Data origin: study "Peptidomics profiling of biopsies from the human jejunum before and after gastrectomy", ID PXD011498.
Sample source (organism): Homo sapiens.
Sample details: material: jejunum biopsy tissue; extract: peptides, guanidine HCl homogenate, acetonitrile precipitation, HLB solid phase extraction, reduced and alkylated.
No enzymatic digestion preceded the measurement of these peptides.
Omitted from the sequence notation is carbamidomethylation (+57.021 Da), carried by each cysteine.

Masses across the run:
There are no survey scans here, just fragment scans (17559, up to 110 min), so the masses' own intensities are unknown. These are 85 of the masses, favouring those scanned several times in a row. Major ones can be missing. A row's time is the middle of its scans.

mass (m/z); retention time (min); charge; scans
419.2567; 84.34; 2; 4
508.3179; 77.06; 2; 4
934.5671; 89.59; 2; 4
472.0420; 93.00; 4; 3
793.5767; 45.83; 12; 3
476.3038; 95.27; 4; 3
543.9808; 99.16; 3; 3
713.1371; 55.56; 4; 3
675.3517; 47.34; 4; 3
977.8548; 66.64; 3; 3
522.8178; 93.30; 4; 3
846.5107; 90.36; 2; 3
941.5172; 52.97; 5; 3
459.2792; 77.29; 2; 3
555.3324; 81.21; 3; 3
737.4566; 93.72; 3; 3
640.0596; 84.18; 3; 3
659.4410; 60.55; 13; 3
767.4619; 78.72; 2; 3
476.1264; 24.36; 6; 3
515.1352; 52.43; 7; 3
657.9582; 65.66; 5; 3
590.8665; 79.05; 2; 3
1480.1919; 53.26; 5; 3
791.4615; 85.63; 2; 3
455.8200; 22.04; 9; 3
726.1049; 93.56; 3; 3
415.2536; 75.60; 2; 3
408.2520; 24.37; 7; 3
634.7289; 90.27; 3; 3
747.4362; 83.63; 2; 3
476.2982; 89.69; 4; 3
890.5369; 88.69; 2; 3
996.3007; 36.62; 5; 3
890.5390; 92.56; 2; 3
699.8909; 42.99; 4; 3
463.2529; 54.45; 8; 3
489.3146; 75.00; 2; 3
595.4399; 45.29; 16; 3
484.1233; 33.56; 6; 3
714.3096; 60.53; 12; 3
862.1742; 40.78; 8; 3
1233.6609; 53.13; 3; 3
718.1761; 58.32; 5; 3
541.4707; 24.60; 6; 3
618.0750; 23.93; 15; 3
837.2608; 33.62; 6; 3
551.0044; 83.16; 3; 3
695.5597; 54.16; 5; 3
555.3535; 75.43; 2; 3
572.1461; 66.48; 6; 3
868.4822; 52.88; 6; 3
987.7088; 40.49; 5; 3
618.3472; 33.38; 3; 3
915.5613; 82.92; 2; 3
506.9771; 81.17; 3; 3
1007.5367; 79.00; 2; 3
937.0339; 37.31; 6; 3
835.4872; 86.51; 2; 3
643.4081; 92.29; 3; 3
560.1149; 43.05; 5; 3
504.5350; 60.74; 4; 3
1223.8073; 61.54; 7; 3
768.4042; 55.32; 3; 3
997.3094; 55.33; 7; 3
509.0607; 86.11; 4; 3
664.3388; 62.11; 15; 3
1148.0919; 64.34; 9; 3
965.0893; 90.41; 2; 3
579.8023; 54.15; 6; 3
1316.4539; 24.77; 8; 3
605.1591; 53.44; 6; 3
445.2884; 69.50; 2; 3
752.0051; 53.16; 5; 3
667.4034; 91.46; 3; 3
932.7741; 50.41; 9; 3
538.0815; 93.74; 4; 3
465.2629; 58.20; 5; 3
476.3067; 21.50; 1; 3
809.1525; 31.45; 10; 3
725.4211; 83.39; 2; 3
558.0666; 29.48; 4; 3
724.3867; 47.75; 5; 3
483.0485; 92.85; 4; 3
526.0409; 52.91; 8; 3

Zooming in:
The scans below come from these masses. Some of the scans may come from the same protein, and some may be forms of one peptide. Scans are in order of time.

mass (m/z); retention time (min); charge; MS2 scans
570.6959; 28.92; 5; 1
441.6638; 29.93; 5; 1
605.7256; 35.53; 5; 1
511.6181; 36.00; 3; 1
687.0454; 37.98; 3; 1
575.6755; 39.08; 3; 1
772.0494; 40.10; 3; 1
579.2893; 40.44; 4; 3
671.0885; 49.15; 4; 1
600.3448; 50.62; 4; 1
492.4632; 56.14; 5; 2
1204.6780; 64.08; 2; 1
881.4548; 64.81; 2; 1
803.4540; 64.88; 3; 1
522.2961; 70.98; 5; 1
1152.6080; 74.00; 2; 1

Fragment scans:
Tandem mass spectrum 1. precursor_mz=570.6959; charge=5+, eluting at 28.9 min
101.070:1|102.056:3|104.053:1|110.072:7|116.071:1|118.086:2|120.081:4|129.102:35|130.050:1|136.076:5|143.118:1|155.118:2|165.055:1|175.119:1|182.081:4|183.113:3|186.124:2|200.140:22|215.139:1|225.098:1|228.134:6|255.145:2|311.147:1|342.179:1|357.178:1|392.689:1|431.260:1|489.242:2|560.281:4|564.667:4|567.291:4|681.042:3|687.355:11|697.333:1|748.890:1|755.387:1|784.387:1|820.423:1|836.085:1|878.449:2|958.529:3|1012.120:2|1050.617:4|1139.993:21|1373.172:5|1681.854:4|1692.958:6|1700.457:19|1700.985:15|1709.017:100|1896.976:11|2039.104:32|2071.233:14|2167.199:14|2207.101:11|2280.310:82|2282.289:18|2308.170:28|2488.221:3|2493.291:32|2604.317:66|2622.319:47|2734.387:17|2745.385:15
Labelled peaks: y_1 = 118.09 | y_2 = 255.15 | y_3 = 342.18 | y_4 = 489.24 | y_5 = 560.28 | y_6 = 697.33 | y_7 = 784.39 | y_7^2 = 392.69 | y_14 = 1681.85 | y_16 = 1896.98 | y_17^3 = 687.36 | y_18 = 2207.10 | y_19 = 2308.17 | y_21 = 2493.29 | y_22 = 2622.32 | b_2 = 228.13 | b_3 = 357.18 | y_22-H2O = 2604.32 | a_2 = 200.14 | precursor-NH3^5 = 567.29 | immonium E = 102.06 | immonium H = 110.07 | immonium F = 120.08 | immonium Y = 136.08
Proposed peptides:
* NLEGKTFYSKKDRPLCKSHAFSHV | near certain, 99%

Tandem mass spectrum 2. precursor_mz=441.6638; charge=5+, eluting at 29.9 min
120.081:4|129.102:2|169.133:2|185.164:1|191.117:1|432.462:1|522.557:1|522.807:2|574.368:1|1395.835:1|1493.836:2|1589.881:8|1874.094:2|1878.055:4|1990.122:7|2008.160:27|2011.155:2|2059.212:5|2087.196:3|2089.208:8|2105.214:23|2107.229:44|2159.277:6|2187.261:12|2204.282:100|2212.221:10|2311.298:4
Labelled peaks: y_5 = 574.37 | y_17 = 2008.16 | y_18 = 2107.23 | b_18 = 2087.20 | y_16-NH3 = 1878.06 | y_17-H2O = 1990.12 | y_18-H2O = 2089.21 | a_2 = 169.13 | a_18 = 2059.21 | precursor = 2204.28
Proposed peptides:
* PVLSRPRPWRGNTLKRTAV | toss-up, 60%
* anything else | toss-up, 40%
Probable second peptide in the scan: AFLVSNHRPPQPLKGRKVRASFH (6+), giving y_12 = 1395.84 | y_16 = 1874.09 | y_17 = 2011.16 | y_19 = 2212.22 | y_20 = 2311.30

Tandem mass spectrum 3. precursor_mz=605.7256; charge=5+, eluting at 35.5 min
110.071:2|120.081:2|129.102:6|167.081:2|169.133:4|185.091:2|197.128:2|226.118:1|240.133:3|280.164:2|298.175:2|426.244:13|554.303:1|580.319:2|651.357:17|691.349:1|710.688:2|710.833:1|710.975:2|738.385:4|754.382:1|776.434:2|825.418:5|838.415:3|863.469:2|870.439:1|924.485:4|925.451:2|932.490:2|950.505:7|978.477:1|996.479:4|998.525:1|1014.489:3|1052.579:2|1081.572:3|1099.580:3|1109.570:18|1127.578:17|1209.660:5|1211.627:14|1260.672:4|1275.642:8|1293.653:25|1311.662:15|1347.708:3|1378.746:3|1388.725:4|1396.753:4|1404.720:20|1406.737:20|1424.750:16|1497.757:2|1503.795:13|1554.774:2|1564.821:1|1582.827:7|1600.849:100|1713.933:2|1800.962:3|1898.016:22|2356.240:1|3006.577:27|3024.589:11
Labelled peaks: y_12 = 1600.85 | y_13 = 1713.93 | y_14 = 1800.96 | b_11 = 1311.66 | b_12 = 1424.75 | y_12-H2O = 1582.83 | b_3-H2O^2 = 169.13 | b_11-H2O = 1293.65 | b_12-H2O = 1406.74 | a_12 = 1396.75 | precursor = 3024.59 | immonium H = 110.07
Proposed peptides:
* KLIM[+15.9949]EYLPYGSLRDYLQKHKERID | long shot, 35%
* anything else | likely, 65%

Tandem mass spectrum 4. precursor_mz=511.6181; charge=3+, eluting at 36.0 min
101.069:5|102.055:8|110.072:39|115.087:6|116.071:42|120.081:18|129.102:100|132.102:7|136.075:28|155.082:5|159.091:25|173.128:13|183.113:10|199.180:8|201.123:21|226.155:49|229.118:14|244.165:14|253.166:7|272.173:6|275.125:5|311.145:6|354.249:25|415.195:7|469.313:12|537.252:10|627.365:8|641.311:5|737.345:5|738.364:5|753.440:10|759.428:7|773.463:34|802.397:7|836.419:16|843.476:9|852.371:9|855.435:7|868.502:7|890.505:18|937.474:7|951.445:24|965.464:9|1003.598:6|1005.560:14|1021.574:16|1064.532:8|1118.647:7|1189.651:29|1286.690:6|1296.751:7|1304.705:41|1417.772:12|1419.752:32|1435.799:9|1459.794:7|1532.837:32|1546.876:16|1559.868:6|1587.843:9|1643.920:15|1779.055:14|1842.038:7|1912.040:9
Labelled peaks: y_1 = 116.07 | y_2 = 244.17 | y_4 = 469.31 | y_7 = 868.50 | y_8 = 1005.56 | y_9 = 1118.65 | y_11 = 1419.75 | b_2 = 229.12 | b_3 = 415.20 | b_6 = 802.40 | b_7 = 965.46 | b_8 = 1064.53 | b_11 = 1417.77 | y_2-H2O = 226.16 | y_3-H2O = 354.25 | a_2 = 201.12 | precursor = 1532.84 | immonium H = 110.07 | immonium Y = 136.08 | immonium W = 159.09
Proposed peptides:
* LDWIHHYVPKKP | near certain, 99%

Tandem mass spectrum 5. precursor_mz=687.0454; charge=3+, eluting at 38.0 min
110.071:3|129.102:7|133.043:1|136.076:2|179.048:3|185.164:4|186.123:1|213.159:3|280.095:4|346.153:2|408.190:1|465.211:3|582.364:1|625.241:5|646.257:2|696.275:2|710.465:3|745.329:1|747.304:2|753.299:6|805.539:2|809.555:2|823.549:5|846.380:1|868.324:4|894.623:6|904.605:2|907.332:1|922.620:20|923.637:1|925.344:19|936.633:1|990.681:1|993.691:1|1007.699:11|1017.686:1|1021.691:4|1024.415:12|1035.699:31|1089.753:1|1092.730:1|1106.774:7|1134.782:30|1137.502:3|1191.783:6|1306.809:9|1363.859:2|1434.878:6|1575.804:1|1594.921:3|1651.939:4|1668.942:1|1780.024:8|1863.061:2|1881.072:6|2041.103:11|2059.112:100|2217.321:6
Labelled peaks: y_1 = 179.05 | y_2 = 280.10 | y_3 = 408.19 | y_4 = 465.21 | y_5 = 625.24 | y_6 = 696.28 | y_7 = 753.30 | y_8 = 868.32 | y_9 = 925.34 | y_10 = 1024.42 | y_11 = 1137.50 | b_5 = 582.36 | b_6 = 710.47 | b_7 = 823.55 | b_8 = 922.62 | b_9 = 1035.70 | b_10 = 1134.78 | b_11 = 1191.78 | b_12 = 1306.81 | b_14 = 1434.88 | b_15 = 1594.92 | b_16 = 1651.94 | b_17 = 1780.02 | b_18 = 1881.07 | y_9-H2O = 907.33 | b_7-H2O = 805.54 | b_8-H2O = 904.61 | b_9-H2O = 1017.69 | b_18-H2O = 1863.06 | a_8 = 894.62 | a_9 = 1007.70 | a_10 = 1106.77 | precursor = 2059.11 | int(LV-CO) = 185.16 | int(GK) = 186.12 | int(LV) = 213.16 | int(CGK) = 346.15 | immonium C(cam) = 133.04
Proposed peptides:
* [+42.0106]-AAIRKKLVIVGDGACGKTC | near certain, 99%

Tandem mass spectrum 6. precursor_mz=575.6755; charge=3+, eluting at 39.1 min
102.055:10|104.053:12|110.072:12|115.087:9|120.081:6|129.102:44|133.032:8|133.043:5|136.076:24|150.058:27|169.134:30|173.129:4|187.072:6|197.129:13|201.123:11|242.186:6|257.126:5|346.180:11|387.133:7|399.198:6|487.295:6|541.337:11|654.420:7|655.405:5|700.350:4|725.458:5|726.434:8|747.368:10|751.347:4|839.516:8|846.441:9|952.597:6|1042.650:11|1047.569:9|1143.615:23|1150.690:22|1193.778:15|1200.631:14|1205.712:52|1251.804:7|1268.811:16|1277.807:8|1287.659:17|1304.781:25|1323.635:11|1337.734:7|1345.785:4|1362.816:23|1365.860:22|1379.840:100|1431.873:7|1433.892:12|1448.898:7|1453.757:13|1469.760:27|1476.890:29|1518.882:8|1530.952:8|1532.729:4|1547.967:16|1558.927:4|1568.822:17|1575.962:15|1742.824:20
Labelled peaks: y_1 = 150.06 | y_3 = 346.18 | b_2 = 187.07 | b_5 = 541.34 | b_6 = 654.42 | b_7 = 725.46 | b_13 = 1379.84 | b_14 = 1476.89 | b_15 = 1575.96 | b_13-NH3 = 1362.82 | b_15-NH3 = 1558.93 | a_14 = 1448.90 | a_15 = 1547.97 | int(AQAQ) = 399.20 | immonium M = 104.05
Proposed peptides:
* ADLKLLAKKAQAQPVM | very likely, 90%

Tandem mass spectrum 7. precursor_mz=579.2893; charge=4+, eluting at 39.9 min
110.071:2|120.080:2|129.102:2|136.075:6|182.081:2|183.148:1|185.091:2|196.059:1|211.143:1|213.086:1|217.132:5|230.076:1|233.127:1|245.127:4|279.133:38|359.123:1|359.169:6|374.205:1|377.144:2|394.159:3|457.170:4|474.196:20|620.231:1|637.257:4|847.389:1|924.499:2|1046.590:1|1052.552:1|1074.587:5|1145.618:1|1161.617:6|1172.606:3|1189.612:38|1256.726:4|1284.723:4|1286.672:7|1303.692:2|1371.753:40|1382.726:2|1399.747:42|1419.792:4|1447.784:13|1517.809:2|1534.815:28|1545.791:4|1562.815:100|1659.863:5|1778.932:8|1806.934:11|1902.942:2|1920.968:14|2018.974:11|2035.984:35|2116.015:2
Labelled peaks: y_1 = 182.08 | y_2 = 279.13 | y_3 = 394.16 | b_8 = 924.50 | b_10 = 1052.55 | b_11 = 1189.61 | b_12 = 1286.67 | b_13 = 1399.75 | b_14 = 1562.82 | b_15 = 1659.86 | b_16 = 1806.93 | b_17 = 1920.97 | b_18 = 2035.98 | y_5-H2O = 637.26 | b_13-NH3 = 1382.73 | b_14-NH3 = 1545.79 | b_17-H2O = 1902.94 | b_18-NH3 = 2018.97 | b_19-NH3 = 2116.02 | a_11 = 1161.62 | a_13 = 1371.75 | a_14 = 1534.82 | a_16 = 1778.93 | int(PL-CO) = 183.15 | int(DP-CO) = 185.09 | int(PL) = 211.14 | int(DP) = 213.09 | int(PF-CO) = 217.13 | int(ND) = 230.08 | int(PF) = 245.13 | int(PFN) = 359.17 | int(PLY) = 374.21 | int(FND) = 377.14 | int(PFND) = 474.20 | immonium H = 110.07 | immonium F = 120.08 | immonium Y = 136.08
Proposed peptides:
* DGKRVPRDAGHPLYPFNDPY | near certain, 99%

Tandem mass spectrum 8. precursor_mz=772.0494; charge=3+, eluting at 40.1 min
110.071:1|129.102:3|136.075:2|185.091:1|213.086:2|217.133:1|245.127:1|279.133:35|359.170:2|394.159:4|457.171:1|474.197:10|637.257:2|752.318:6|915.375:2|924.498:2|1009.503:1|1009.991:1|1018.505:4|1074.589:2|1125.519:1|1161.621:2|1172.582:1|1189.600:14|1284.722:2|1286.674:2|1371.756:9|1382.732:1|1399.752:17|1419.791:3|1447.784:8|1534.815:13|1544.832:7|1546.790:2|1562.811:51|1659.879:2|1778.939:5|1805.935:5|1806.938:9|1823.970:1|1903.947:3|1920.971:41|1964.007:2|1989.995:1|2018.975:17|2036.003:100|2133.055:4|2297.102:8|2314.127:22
Same neutral mass as scan 7, in a different charge state and at about the same time. Recurring here: scan 7's b_13, b_14, b_15, b_16, b_17, b_18, y_2 and y_3.
Labelled peaks: y_2 = 279.13 | y_3 = 394.16 | y_6 = 752.32 | y_7 = 915.38 | y_9 = 1125.52 | b_8 = 924.50 | b_12 = 1286.67 | b_13 = 1399.75 | b_14 = 1562.81 | b_15 = 1659.88 | b_16 = 1806.94 | b_17 = 1920.97 | b_18 = 2036.00 | b_18^2 = 1018.51 | b_19 = 2133.06 | y_5-H2O = 637.26 | b_11-NH3 = 1172.58 | b_13-NH3 = 1382.73 | b_17-NH3 = 1903.95 | b_18-NH3 = 2018.98 | b_18-H2O^2 = 1009.50 | b_18-NH3^2 = 1009.99 | a_13 = 1371.76 | a_14 = 1534.82 | a_16 = 1778.94 | precursor = 2314.13 | int(DP-CO) = 185.09 | int(DP) = 213.09 | int(PF-CO) = 217.13 | int(PF) = 245.13 | int(PFN) = 359.17 | int(PFND) = 474.20 | immonium H = 110.07 | immonium Y = 136.08
Proposed peptides:
* DGKRVPRDAGHPLYPFNDPY | near certain, 99%

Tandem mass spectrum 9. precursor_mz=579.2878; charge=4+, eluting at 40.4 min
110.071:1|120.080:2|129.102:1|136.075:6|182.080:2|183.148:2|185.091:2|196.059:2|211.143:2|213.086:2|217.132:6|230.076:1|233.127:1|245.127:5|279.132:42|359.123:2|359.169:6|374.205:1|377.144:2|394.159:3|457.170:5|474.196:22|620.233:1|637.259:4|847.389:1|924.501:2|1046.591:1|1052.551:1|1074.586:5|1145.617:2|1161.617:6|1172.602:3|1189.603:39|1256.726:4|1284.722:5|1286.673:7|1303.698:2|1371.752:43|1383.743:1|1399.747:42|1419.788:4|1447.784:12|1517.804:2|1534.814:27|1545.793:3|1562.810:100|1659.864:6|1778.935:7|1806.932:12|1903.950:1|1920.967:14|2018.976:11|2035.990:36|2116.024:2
The same neutral mass as scan 8, at another charge and at about the same time. Shared peaks include scan 8's b_13, b_14, b_15, b_16, b_17, b_18, y_2 and y_3.
Labelled peaks: y_1 = 182.08 | y_2 = 279.13 | y_3 = 394.16 | b_8 = 924.50 | b_10 = 1052.55 | b_11 = 1189.60 | b_12 = 1286.67 | b_13 = 1399.75 | b_14 = 1562.81 | b_15 = 1659.86 | b_16 = 1806.93 | b_17 = 1920.97 | b_18 = 2035.99 | y_5-H2O = 637.26 | b_14-NH3 = 1545.79 | b_17-NH3 = 1903.95 | b_18-NH3 = 2018.98 | b_19-NH3 = 2116.02 | a_11 = 1161.62 | a_13 = 1371.75 | a_14 = 1534.81 | a_16 = 1778.94 | int(PL-CO) = 183.15 | int(DP-CO) = 185.09 | int(PL) = 211.14 | int(DP) = 213.09 | int(PF-CO) = 217.13 | int(ND) = 230.08 | int(PF) = 245.13 | int(PFN) = 359.17 | int(PLY) = 374.21 | int(FND) = 377.14 | int(PFND) = 474.20 | immonium H = 110.07 | immonium F = 120.08 | immonium Y = 136.08
Proposed peptides:
* DGKRVPRDAGHPLYPFNDPY | near certain, 99%

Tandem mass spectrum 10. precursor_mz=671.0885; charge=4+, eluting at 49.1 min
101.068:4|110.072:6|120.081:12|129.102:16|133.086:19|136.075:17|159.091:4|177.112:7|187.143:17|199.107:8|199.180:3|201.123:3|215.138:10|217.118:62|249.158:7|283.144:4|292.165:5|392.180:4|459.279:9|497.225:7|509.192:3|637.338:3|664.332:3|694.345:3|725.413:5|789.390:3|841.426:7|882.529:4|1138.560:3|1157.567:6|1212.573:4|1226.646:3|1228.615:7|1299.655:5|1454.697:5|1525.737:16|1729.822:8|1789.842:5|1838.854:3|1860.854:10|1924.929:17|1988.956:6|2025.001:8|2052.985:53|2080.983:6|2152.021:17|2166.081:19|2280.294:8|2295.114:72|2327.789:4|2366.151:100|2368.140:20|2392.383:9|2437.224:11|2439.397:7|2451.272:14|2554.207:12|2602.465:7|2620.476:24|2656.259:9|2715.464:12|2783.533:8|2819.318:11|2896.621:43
Labelled peaks: y_2 = 217.12 | b_2 = 215.14 | b_5 = 637.34 | b_7 = 841.43 | b_10 = 1138.56 | b_17 = 1924.93 | b_18 = 2052.99 | b_19 = 2166.08 | b_20 = 2295.11 | b_21 = 2366.15 | b_21^3 = 789.39 | y_2-H2O = 199.11 | a_2 = 187.14 | a_18 = 2025.00 | int(YK) = 292.17 | immonium H = 110.07 | immonium F = 120.08 | immonium Y = 136.08
Proposed peptides:
* TLYKMGFPEAASSFRTHQIEAVPT | very likely, 90%

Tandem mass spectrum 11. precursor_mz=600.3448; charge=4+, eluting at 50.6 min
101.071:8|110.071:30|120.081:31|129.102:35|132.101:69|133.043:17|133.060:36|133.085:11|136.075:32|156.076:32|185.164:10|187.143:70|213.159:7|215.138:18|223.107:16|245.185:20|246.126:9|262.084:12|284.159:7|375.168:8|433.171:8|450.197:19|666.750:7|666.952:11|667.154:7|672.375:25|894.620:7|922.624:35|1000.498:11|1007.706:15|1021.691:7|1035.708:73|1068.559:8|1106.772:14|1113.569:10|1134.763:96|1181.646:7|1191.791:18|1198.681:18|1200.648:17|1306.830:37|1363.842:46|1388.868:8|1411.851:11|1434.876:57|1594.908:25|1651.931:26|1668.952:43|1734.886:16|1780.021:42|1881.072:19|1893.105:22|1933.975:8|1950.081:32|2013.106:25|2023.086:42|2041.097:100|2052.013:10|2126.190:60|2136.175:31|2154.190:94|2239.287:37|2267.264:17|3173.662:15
Against scan 5, the neutral mass is about 339.24 Da heavier. Recurring here: that scan's b_10, b_11, b_12, b_14, b_15, b_16, b_17 and b_18.
Labelled peaks: y_1 = 132.10 | y_2 = 245.19 | b_8 = 922.62 | b_9 = 1035.71 | b_10 = 1134.76 | b_11 = 1191.79 | b_12 = 1306.83 | b_13 = 1363.84 | b_14 = 1434.88 | b_15 = 1594.91 | b_16 = 1651.93 | b_17 = 1780.02 | b_18 = 1881.07 | b_19 = 2041.10 | b_20 = 2154.19 | b_21 = 2267.26 | b_19-H2O = 2023.09 | b_20-H2O = 2136.18 | a_8 = 894.62 | a_9 = 1007.71 | a_10 = 1106.77 | a_19 = 2013.11 | a_20 = 2126.19 | a_21 = 2239.29 | int(LV-CO) = 185.16 | int(LV) = 213.16 | int(TC) = 262.08 | int(TCL) = 375.17 | immonium C(cam) = 133.04
Proposed peptides:
* [+42.0106]-AAIRKKLVIVGDGACGKTCLLI | near certain, 99%

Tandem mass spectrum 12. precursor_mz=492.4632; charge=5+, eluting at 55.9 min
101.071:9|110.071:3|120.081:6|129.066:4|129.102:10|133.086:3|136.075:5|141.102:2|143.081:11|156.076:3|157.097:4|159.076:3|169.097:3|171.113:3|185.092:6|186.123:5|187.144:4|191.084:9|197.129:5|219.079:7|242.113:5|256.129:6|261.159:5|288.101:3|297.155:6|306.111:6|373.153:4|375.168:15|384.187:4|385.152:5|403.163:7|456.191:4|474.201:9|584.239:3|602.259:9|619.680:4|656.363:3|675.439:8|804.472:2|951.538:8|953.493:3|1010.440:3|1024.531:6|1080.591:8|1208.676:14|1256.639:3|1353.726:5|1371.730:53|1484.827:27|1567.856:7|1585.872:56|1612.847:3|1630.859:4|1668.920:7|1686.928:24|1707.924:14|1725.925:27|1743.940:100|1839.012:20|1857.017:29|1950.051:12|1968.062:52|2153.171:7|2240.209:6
Labelled peaks: y_5 = 675.44 | y_6 = 804.47 | y_7 = 951.54 | y_8 = 1080.59 | y_9 = 1208.68 | y_10 = 1371.73 | y_11 = 1484.83 | y_12 = 1585.87 | y_13 = 1686.93 | y_14 = 1743.94 | y_15 = 1857.02 | y_15^3 = 619.68 | y_18 = 2153.17 | y_19 = 2240.21 | b_2 = 219.08 | b_3 = 306.11 | b_4 = 403.16 | b_5 = 474.20 | b_6 = 602.26 | y_10-H2O = 1353.73 | y_12-H2O = 1567.86 | y_13-H2O = 1668.92 | y_14-H2O = 1725.93 | y_15-H2O = 1839.01 | y_16-NH3 = 1968.06 | b_3-H2O = 288.10 | b_4-H2O = 385.15 | b_5-H2O = 456.19 | a_2 = 191.08 | a_4 = 375.17 | int(PA-CO) = 141.10 | int(SP-CO) = 157.10 | int(GT) = 159.08 | int(PA) = 169.10 | int(LG) = 171.11 | int(SP) = 185.09 | int(SPA) = 256.13 | int(PAQ) = 297.16 | int(SPAQ) = 384.19 | immonium Q = 101.07 | immonium F = 120.08 | immonium Y = 136.08
Proposed peptides:
* SMSPAQLGTTIYKEFEKRKML | near certain, 99%

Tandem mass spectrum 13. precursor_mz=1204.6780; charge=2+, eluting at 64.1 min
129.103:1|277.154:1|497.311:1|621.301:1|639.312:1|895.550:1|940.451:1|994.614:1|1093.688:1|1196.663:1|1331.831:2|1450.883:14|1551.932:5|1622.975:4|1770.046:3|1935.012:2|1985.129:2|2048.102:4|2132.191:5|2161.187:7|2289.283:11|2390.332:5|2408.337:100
Labelled peaks: y_7 = 895.55 | y_8 = 994.61 | y_9 = 1093.69 | y_12 = 1450.88 | y_13 = 1551.93 | y_14 = 1622.98 | y_15 = 1770.05 | y_18 = 1985.13 | y_19 = 2132.19 | b_2 = 277.15 | b_6 = 639.31 | b_17 = 1935.01 | b_18 = 2048.10 | b_19 = 2161.19 | b_20 = 2289.28 | b_6-H2O = 621.30 | b_9-H2O = 940.45 | precursor = 2408.34
Proposed peptides:
* LYFGSAFATPFLVVRHQLLKT | near certain, 99%

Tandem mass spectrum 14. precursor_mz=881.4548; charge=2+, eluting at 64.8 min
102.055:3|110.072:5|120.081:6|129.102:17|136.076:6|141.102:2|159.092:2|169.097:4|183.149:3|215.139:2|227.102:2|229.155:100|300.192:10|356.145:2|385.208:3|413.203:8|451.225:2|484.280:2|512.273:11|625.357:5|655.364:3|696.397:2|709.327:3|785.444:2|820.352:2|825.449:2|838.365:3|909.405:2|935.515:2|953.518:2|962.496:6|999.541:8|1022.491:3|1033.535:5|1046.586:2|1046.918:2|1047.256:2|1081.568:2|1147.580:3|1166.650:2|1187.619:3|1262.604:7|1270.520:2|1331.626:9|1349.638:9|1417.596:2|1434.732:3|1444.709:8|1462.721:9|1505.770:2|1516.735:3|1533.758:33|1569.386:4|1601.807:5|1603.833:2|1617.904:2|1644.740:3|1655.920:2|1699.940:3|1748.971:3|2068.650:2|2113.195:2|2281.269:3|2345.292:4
Labelled peaks: y_2 = 229.16 | y_3 = 300.19 | b_4 = 413.20 | b_5 = 512.27 | b_6 = 625.36 | b_7 = 696.40 | b_9 = 962.50 | b_10 = 1033.54 | b_11 = 1147.58 | b_12 = 1262.60 | b_13 = 1349.64 | b_14 = 1462.72 | b_15 = 1533.76 | b_13-H2O = 1331.63 | b_14-H2O = 1444.71 | b_15-NH3 = 1516.74 | a_4 = 385.21 | a_5 = 484.28 | a_14 = 1434.73 | a_15 = 1505.77 | int(AP-CO) = 141.10 | int(AP) = 169.10 | int(TL) = 215.14 | immonium E = 102.06 | immonium H = 110.07
Proposed peptides:
* [-17.0265]-QSTLVIAEHANDSLAPI | near certain, 99%

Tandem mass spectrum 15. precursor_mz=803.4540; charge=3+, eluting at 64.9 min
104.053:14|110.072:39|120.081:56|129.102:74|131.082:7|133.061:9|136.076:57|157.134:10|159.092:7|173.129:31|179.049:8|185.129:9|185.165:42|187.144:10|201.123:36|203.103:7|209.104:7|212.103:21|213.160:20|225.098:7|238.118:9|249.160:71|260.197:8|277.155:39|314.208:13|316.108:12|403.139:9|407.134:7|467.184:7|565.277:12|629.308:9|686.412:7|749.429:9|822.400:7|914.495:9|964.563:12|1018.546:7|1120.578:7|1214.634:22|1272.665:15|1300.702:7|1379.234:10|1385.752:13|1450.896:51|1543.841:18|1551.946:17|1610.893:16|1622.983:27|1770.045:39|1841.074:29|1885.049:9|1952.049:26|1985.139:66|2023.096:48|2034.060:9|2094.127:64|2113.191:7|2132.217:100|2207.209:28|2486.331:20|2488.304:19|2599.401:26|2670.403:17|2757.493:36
Same neutral mass as scan 13, in a different charge state. The peaks in common include scan 13's b_2, y_12, y_13, y_14, y_15, y_18 and y_19.
Labelled peaks: y_12 = 1450.90 | y_13 = 1551.95 | y_14 = 1622.98 | y_15 = 1770.05 | y_16 = 1841.07 | y_17^2 = 964.56 | y_18 = 1985.14 | y_19 = 2132.22 | b_2 = 277.16 | a_2 = 249.16 | int(LV-CO) = 185.17 | int(LV) = 213.16 | immonium H = 110.07 | immonium F = 120.08 | immonium Y = 136.08
Proposed peptides:
* LYFGSAFATPFLVVRHQLLKT | very likely, 90%

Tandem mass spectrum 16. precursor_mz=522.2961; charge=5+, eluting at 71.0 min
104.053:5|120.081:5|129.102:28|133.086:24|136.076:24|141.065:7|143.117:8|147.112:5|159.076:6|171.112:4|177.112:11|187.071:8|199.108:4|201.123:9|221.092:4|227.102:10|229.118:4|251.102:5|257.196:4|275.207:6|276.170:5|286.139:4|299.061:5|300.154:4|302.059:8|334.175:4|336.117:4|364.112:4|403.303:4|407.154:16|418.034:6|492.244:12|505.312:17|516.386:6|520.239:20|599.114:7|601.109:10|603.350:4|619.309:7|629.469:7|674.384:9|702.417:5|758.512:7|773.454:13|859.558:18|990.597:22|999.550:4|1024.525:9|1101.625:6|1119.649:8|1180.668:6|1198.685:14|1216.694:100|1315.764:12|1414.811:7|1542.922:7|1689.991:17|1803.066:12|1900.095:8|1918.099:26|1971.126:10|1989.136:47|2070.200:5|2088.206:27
Labelled peaks: y_1 = 147.11 | y_2 = 275.21 | y_3 = 403.30 | y_4 = 516.39 | y_5 = 629.47 | y_6 = 758.51 | y_7 = 859.56 | y_8 = 990.60 | y_9 = 1119.65 | y_10 = 1216.69 | y_11 = 1315.76 | y_13 = 1542.92 | y_14 = 1689.99 | y_15 = 1803.07 | y_16 = 1918.10 | y_17 = 1989.14 | y_18 = 2088.21 | b_2 = 187.07 | b_4 = 407.15 | b_5 = 520.24 | b_6 = 619.31 | y_1-H2O = 129.10 | y_2-H2O = 257.20 | y_9-H2O = 1101.63 | y_10-H2O = 1198.69 | y_16-H2O = 1900.10 | y_17-H2O = 1971.13 | y_18-H2O = 2070.20 | a_2 = 159.08 | a_5 = 492.24 | int(GI-CO) = 143.12 | int(GI) = 171.11 | int(PE-CO) = 199.11 | int(DL-CO) = 201.12 | int(YG) = 221.09 | int(PE) = 227.10 | int(DL) = 229.12 | int(FK) = 276.17 | int(VAD) = 286.14 | int(ADL) = 300.15 | int(YGI) = 334.18 | int(DYG) = 336.12 | immonium M = 104.05 | immonium F = 120.08 | immonium Y = 136.08
Proposed peptides:
* ADYGIVADLFKVVPEMTEILKKK | near certain, 99%

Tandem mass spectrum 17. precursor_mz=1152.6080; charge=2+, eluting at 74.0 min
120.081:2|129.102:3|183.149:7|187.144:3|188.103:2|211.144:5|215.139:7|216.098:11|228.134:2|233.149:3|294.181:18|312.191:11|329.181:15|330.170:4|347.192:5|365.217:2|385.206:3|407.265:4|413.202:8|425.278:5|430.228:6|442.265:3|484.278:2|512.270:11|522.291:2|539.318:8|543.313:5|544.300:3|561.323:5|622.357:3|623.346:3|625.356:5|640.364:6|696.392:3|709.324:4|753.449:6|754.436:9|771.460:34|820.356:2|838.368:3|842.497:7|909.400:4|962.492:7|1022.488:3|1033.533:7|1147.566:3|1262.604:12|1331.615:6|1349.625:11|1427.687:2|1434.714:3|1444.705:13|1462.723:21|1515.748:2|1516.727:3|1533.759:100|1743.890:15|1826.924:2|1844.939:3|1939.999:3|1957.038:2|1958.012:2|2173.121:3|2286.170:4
Compared with scan 14, the neutral mass is about 542.31 Da heavier. Shared peaks include scan 14's b_7, b_9, b_10, b_11, b_12, b_13, b_14 and b_15. Shifted by that mass: scan 14's y_2 to 771.46 (y_7 here), y_3 to 842.50 (y_8 here).
Labelled peaks: y_2 = 233.15 | y_3 = 347.19 | y_5 = 561.32 | y_7 = 771.46 | y_8 = 842.50 | b_4 = 413.20 | b_5 = 512.27 | b_6 = 625.36 | b_7 = 696.39 | b_9 = 962.49 | b_10 = 1033.53 | b_11 = 1147.57 | b_12 = 1262.60 | b_13 = 1349.63 | b_14 = 1462.72 | b_15 = 1533.76 | b_17 = 1743.89 | b_18 = 1844.94 | b_19 = 1958.01 | b_21 = 2173.12 | y_2-H2O = 215.14 | y_3-H2O = 329.18 | y_3-NH3 = 330.17 | y_4-H2O = 442.27 | y_5-H2O = 543.31 | y_5-NH3 = 544.30 | y_7-H2O = 753.45 | y_7-NH3 = 754.44 | b_13-H2O = 1331.62 | b_14-H2O = 1444.71 | b_15-H2O = 1515.75 | b_15-NH3 = 1516.73 | b_18-H2O = 1826.92 | b_19-H2O = 1940.00 | a_4 = 385.21 | a_5 = 484.28 | a_14 = 1434.71 | int(PI-CO) = 183.15 | int(NT-CO) = 188.10 | int(PI) = 211.14 | int(NT) = 216.10 | int(LN) = 228.13 | int(PIT-H2O) = 294.18 | int(PIT) = 312.19 | int(PITL) = 425.28 | int(TLNT) = 430.23 | int(PITLN) = 539.32 | int(PITLNT) = 640.36
Proposed peptides:
* [-17.0265]-QSTLVIAEHANDSLAPITLNTI | near certain, 99%

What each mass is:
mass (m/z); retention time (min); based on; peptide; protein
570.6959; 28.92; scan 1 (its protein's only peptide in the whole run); NLEGKTFYSKKDRPLCKSHAFSHV; PDLIM7 (rests on one peptide)
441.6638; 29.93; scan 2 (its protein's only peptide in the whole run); PVLSRPRPWRGNTLKRTAV (uncertain); ABCD1, if the peptide is right (rests on one peptide)
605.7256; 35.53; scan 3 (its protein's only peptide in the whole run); KLIM[+15.9949]EYLPYGSLRDYLQKHKERID (only a guess); JAK2, if the peptide is right (rests on one peptide)
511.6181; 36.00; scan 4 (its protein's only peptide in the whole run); LDWIHHYVPKKP; TPSB2 (or a close relative) (rests on one peptide)
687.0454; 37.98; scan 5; [+42.0106]-AAIRKKLVIVGDGACGKTC; RHOA (or a close relative)
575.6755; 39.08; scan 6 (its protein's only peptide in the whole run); ADLKLLAKKAQAQPVM; ATP5PB (rests on one peptide)
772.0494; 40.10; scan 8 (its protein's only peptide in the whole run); DGKRVPRDAGHPLYPFNDPY; AKR1A1 (rests on one peptide)
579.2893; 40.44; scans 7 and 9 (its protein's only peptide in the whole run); DGKRVPRDAGHPLYPFNDPY; AKR1A1 (rests on one peptide)
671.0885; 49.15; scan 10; TLYKMGFPEAASSFRTHQIEAVPT; SCP2
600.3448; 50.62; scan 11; [+42.0106]-AAIRKKLVIVGDGACGKTCLLI; RHOA (or a close relative)
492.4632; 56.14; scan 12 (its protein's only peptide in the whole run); SMSPAQLGTTIYKEFEKRKML; SUCLG1 (rests on one peptide)
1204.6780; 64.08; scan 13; LYFGSAFATPFLVVRHQLLKT; COX7C
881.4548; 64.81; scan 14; [-17.0265]-QSTLVIAEHANDSLAPI; ETFA
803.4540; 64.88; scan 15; LYFGSAFATPFLVVRHQLLKT; COX7C
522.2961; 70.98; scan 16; ADYGIVADLFKVVPEMTEILKKK; ETFA
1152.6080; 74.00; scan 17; [-17.0265]-QSTLVIAEHANDSLAPITLNTI; ETFA

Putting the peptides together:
- Scans 5 and 11: 2 peptides of Transforming protein RhoA (RHOA, P61586). These scans cover residues 2-23 of its 193 residues. Each could also come from a close relative.
- Scans 14, 16 and 17: 3 peptides of Electron transfer flavoprotein subunit alpha, mitochondrial (ETFA, P13804). These scans cover residues 20-41 and 311-333 of its 333 residues.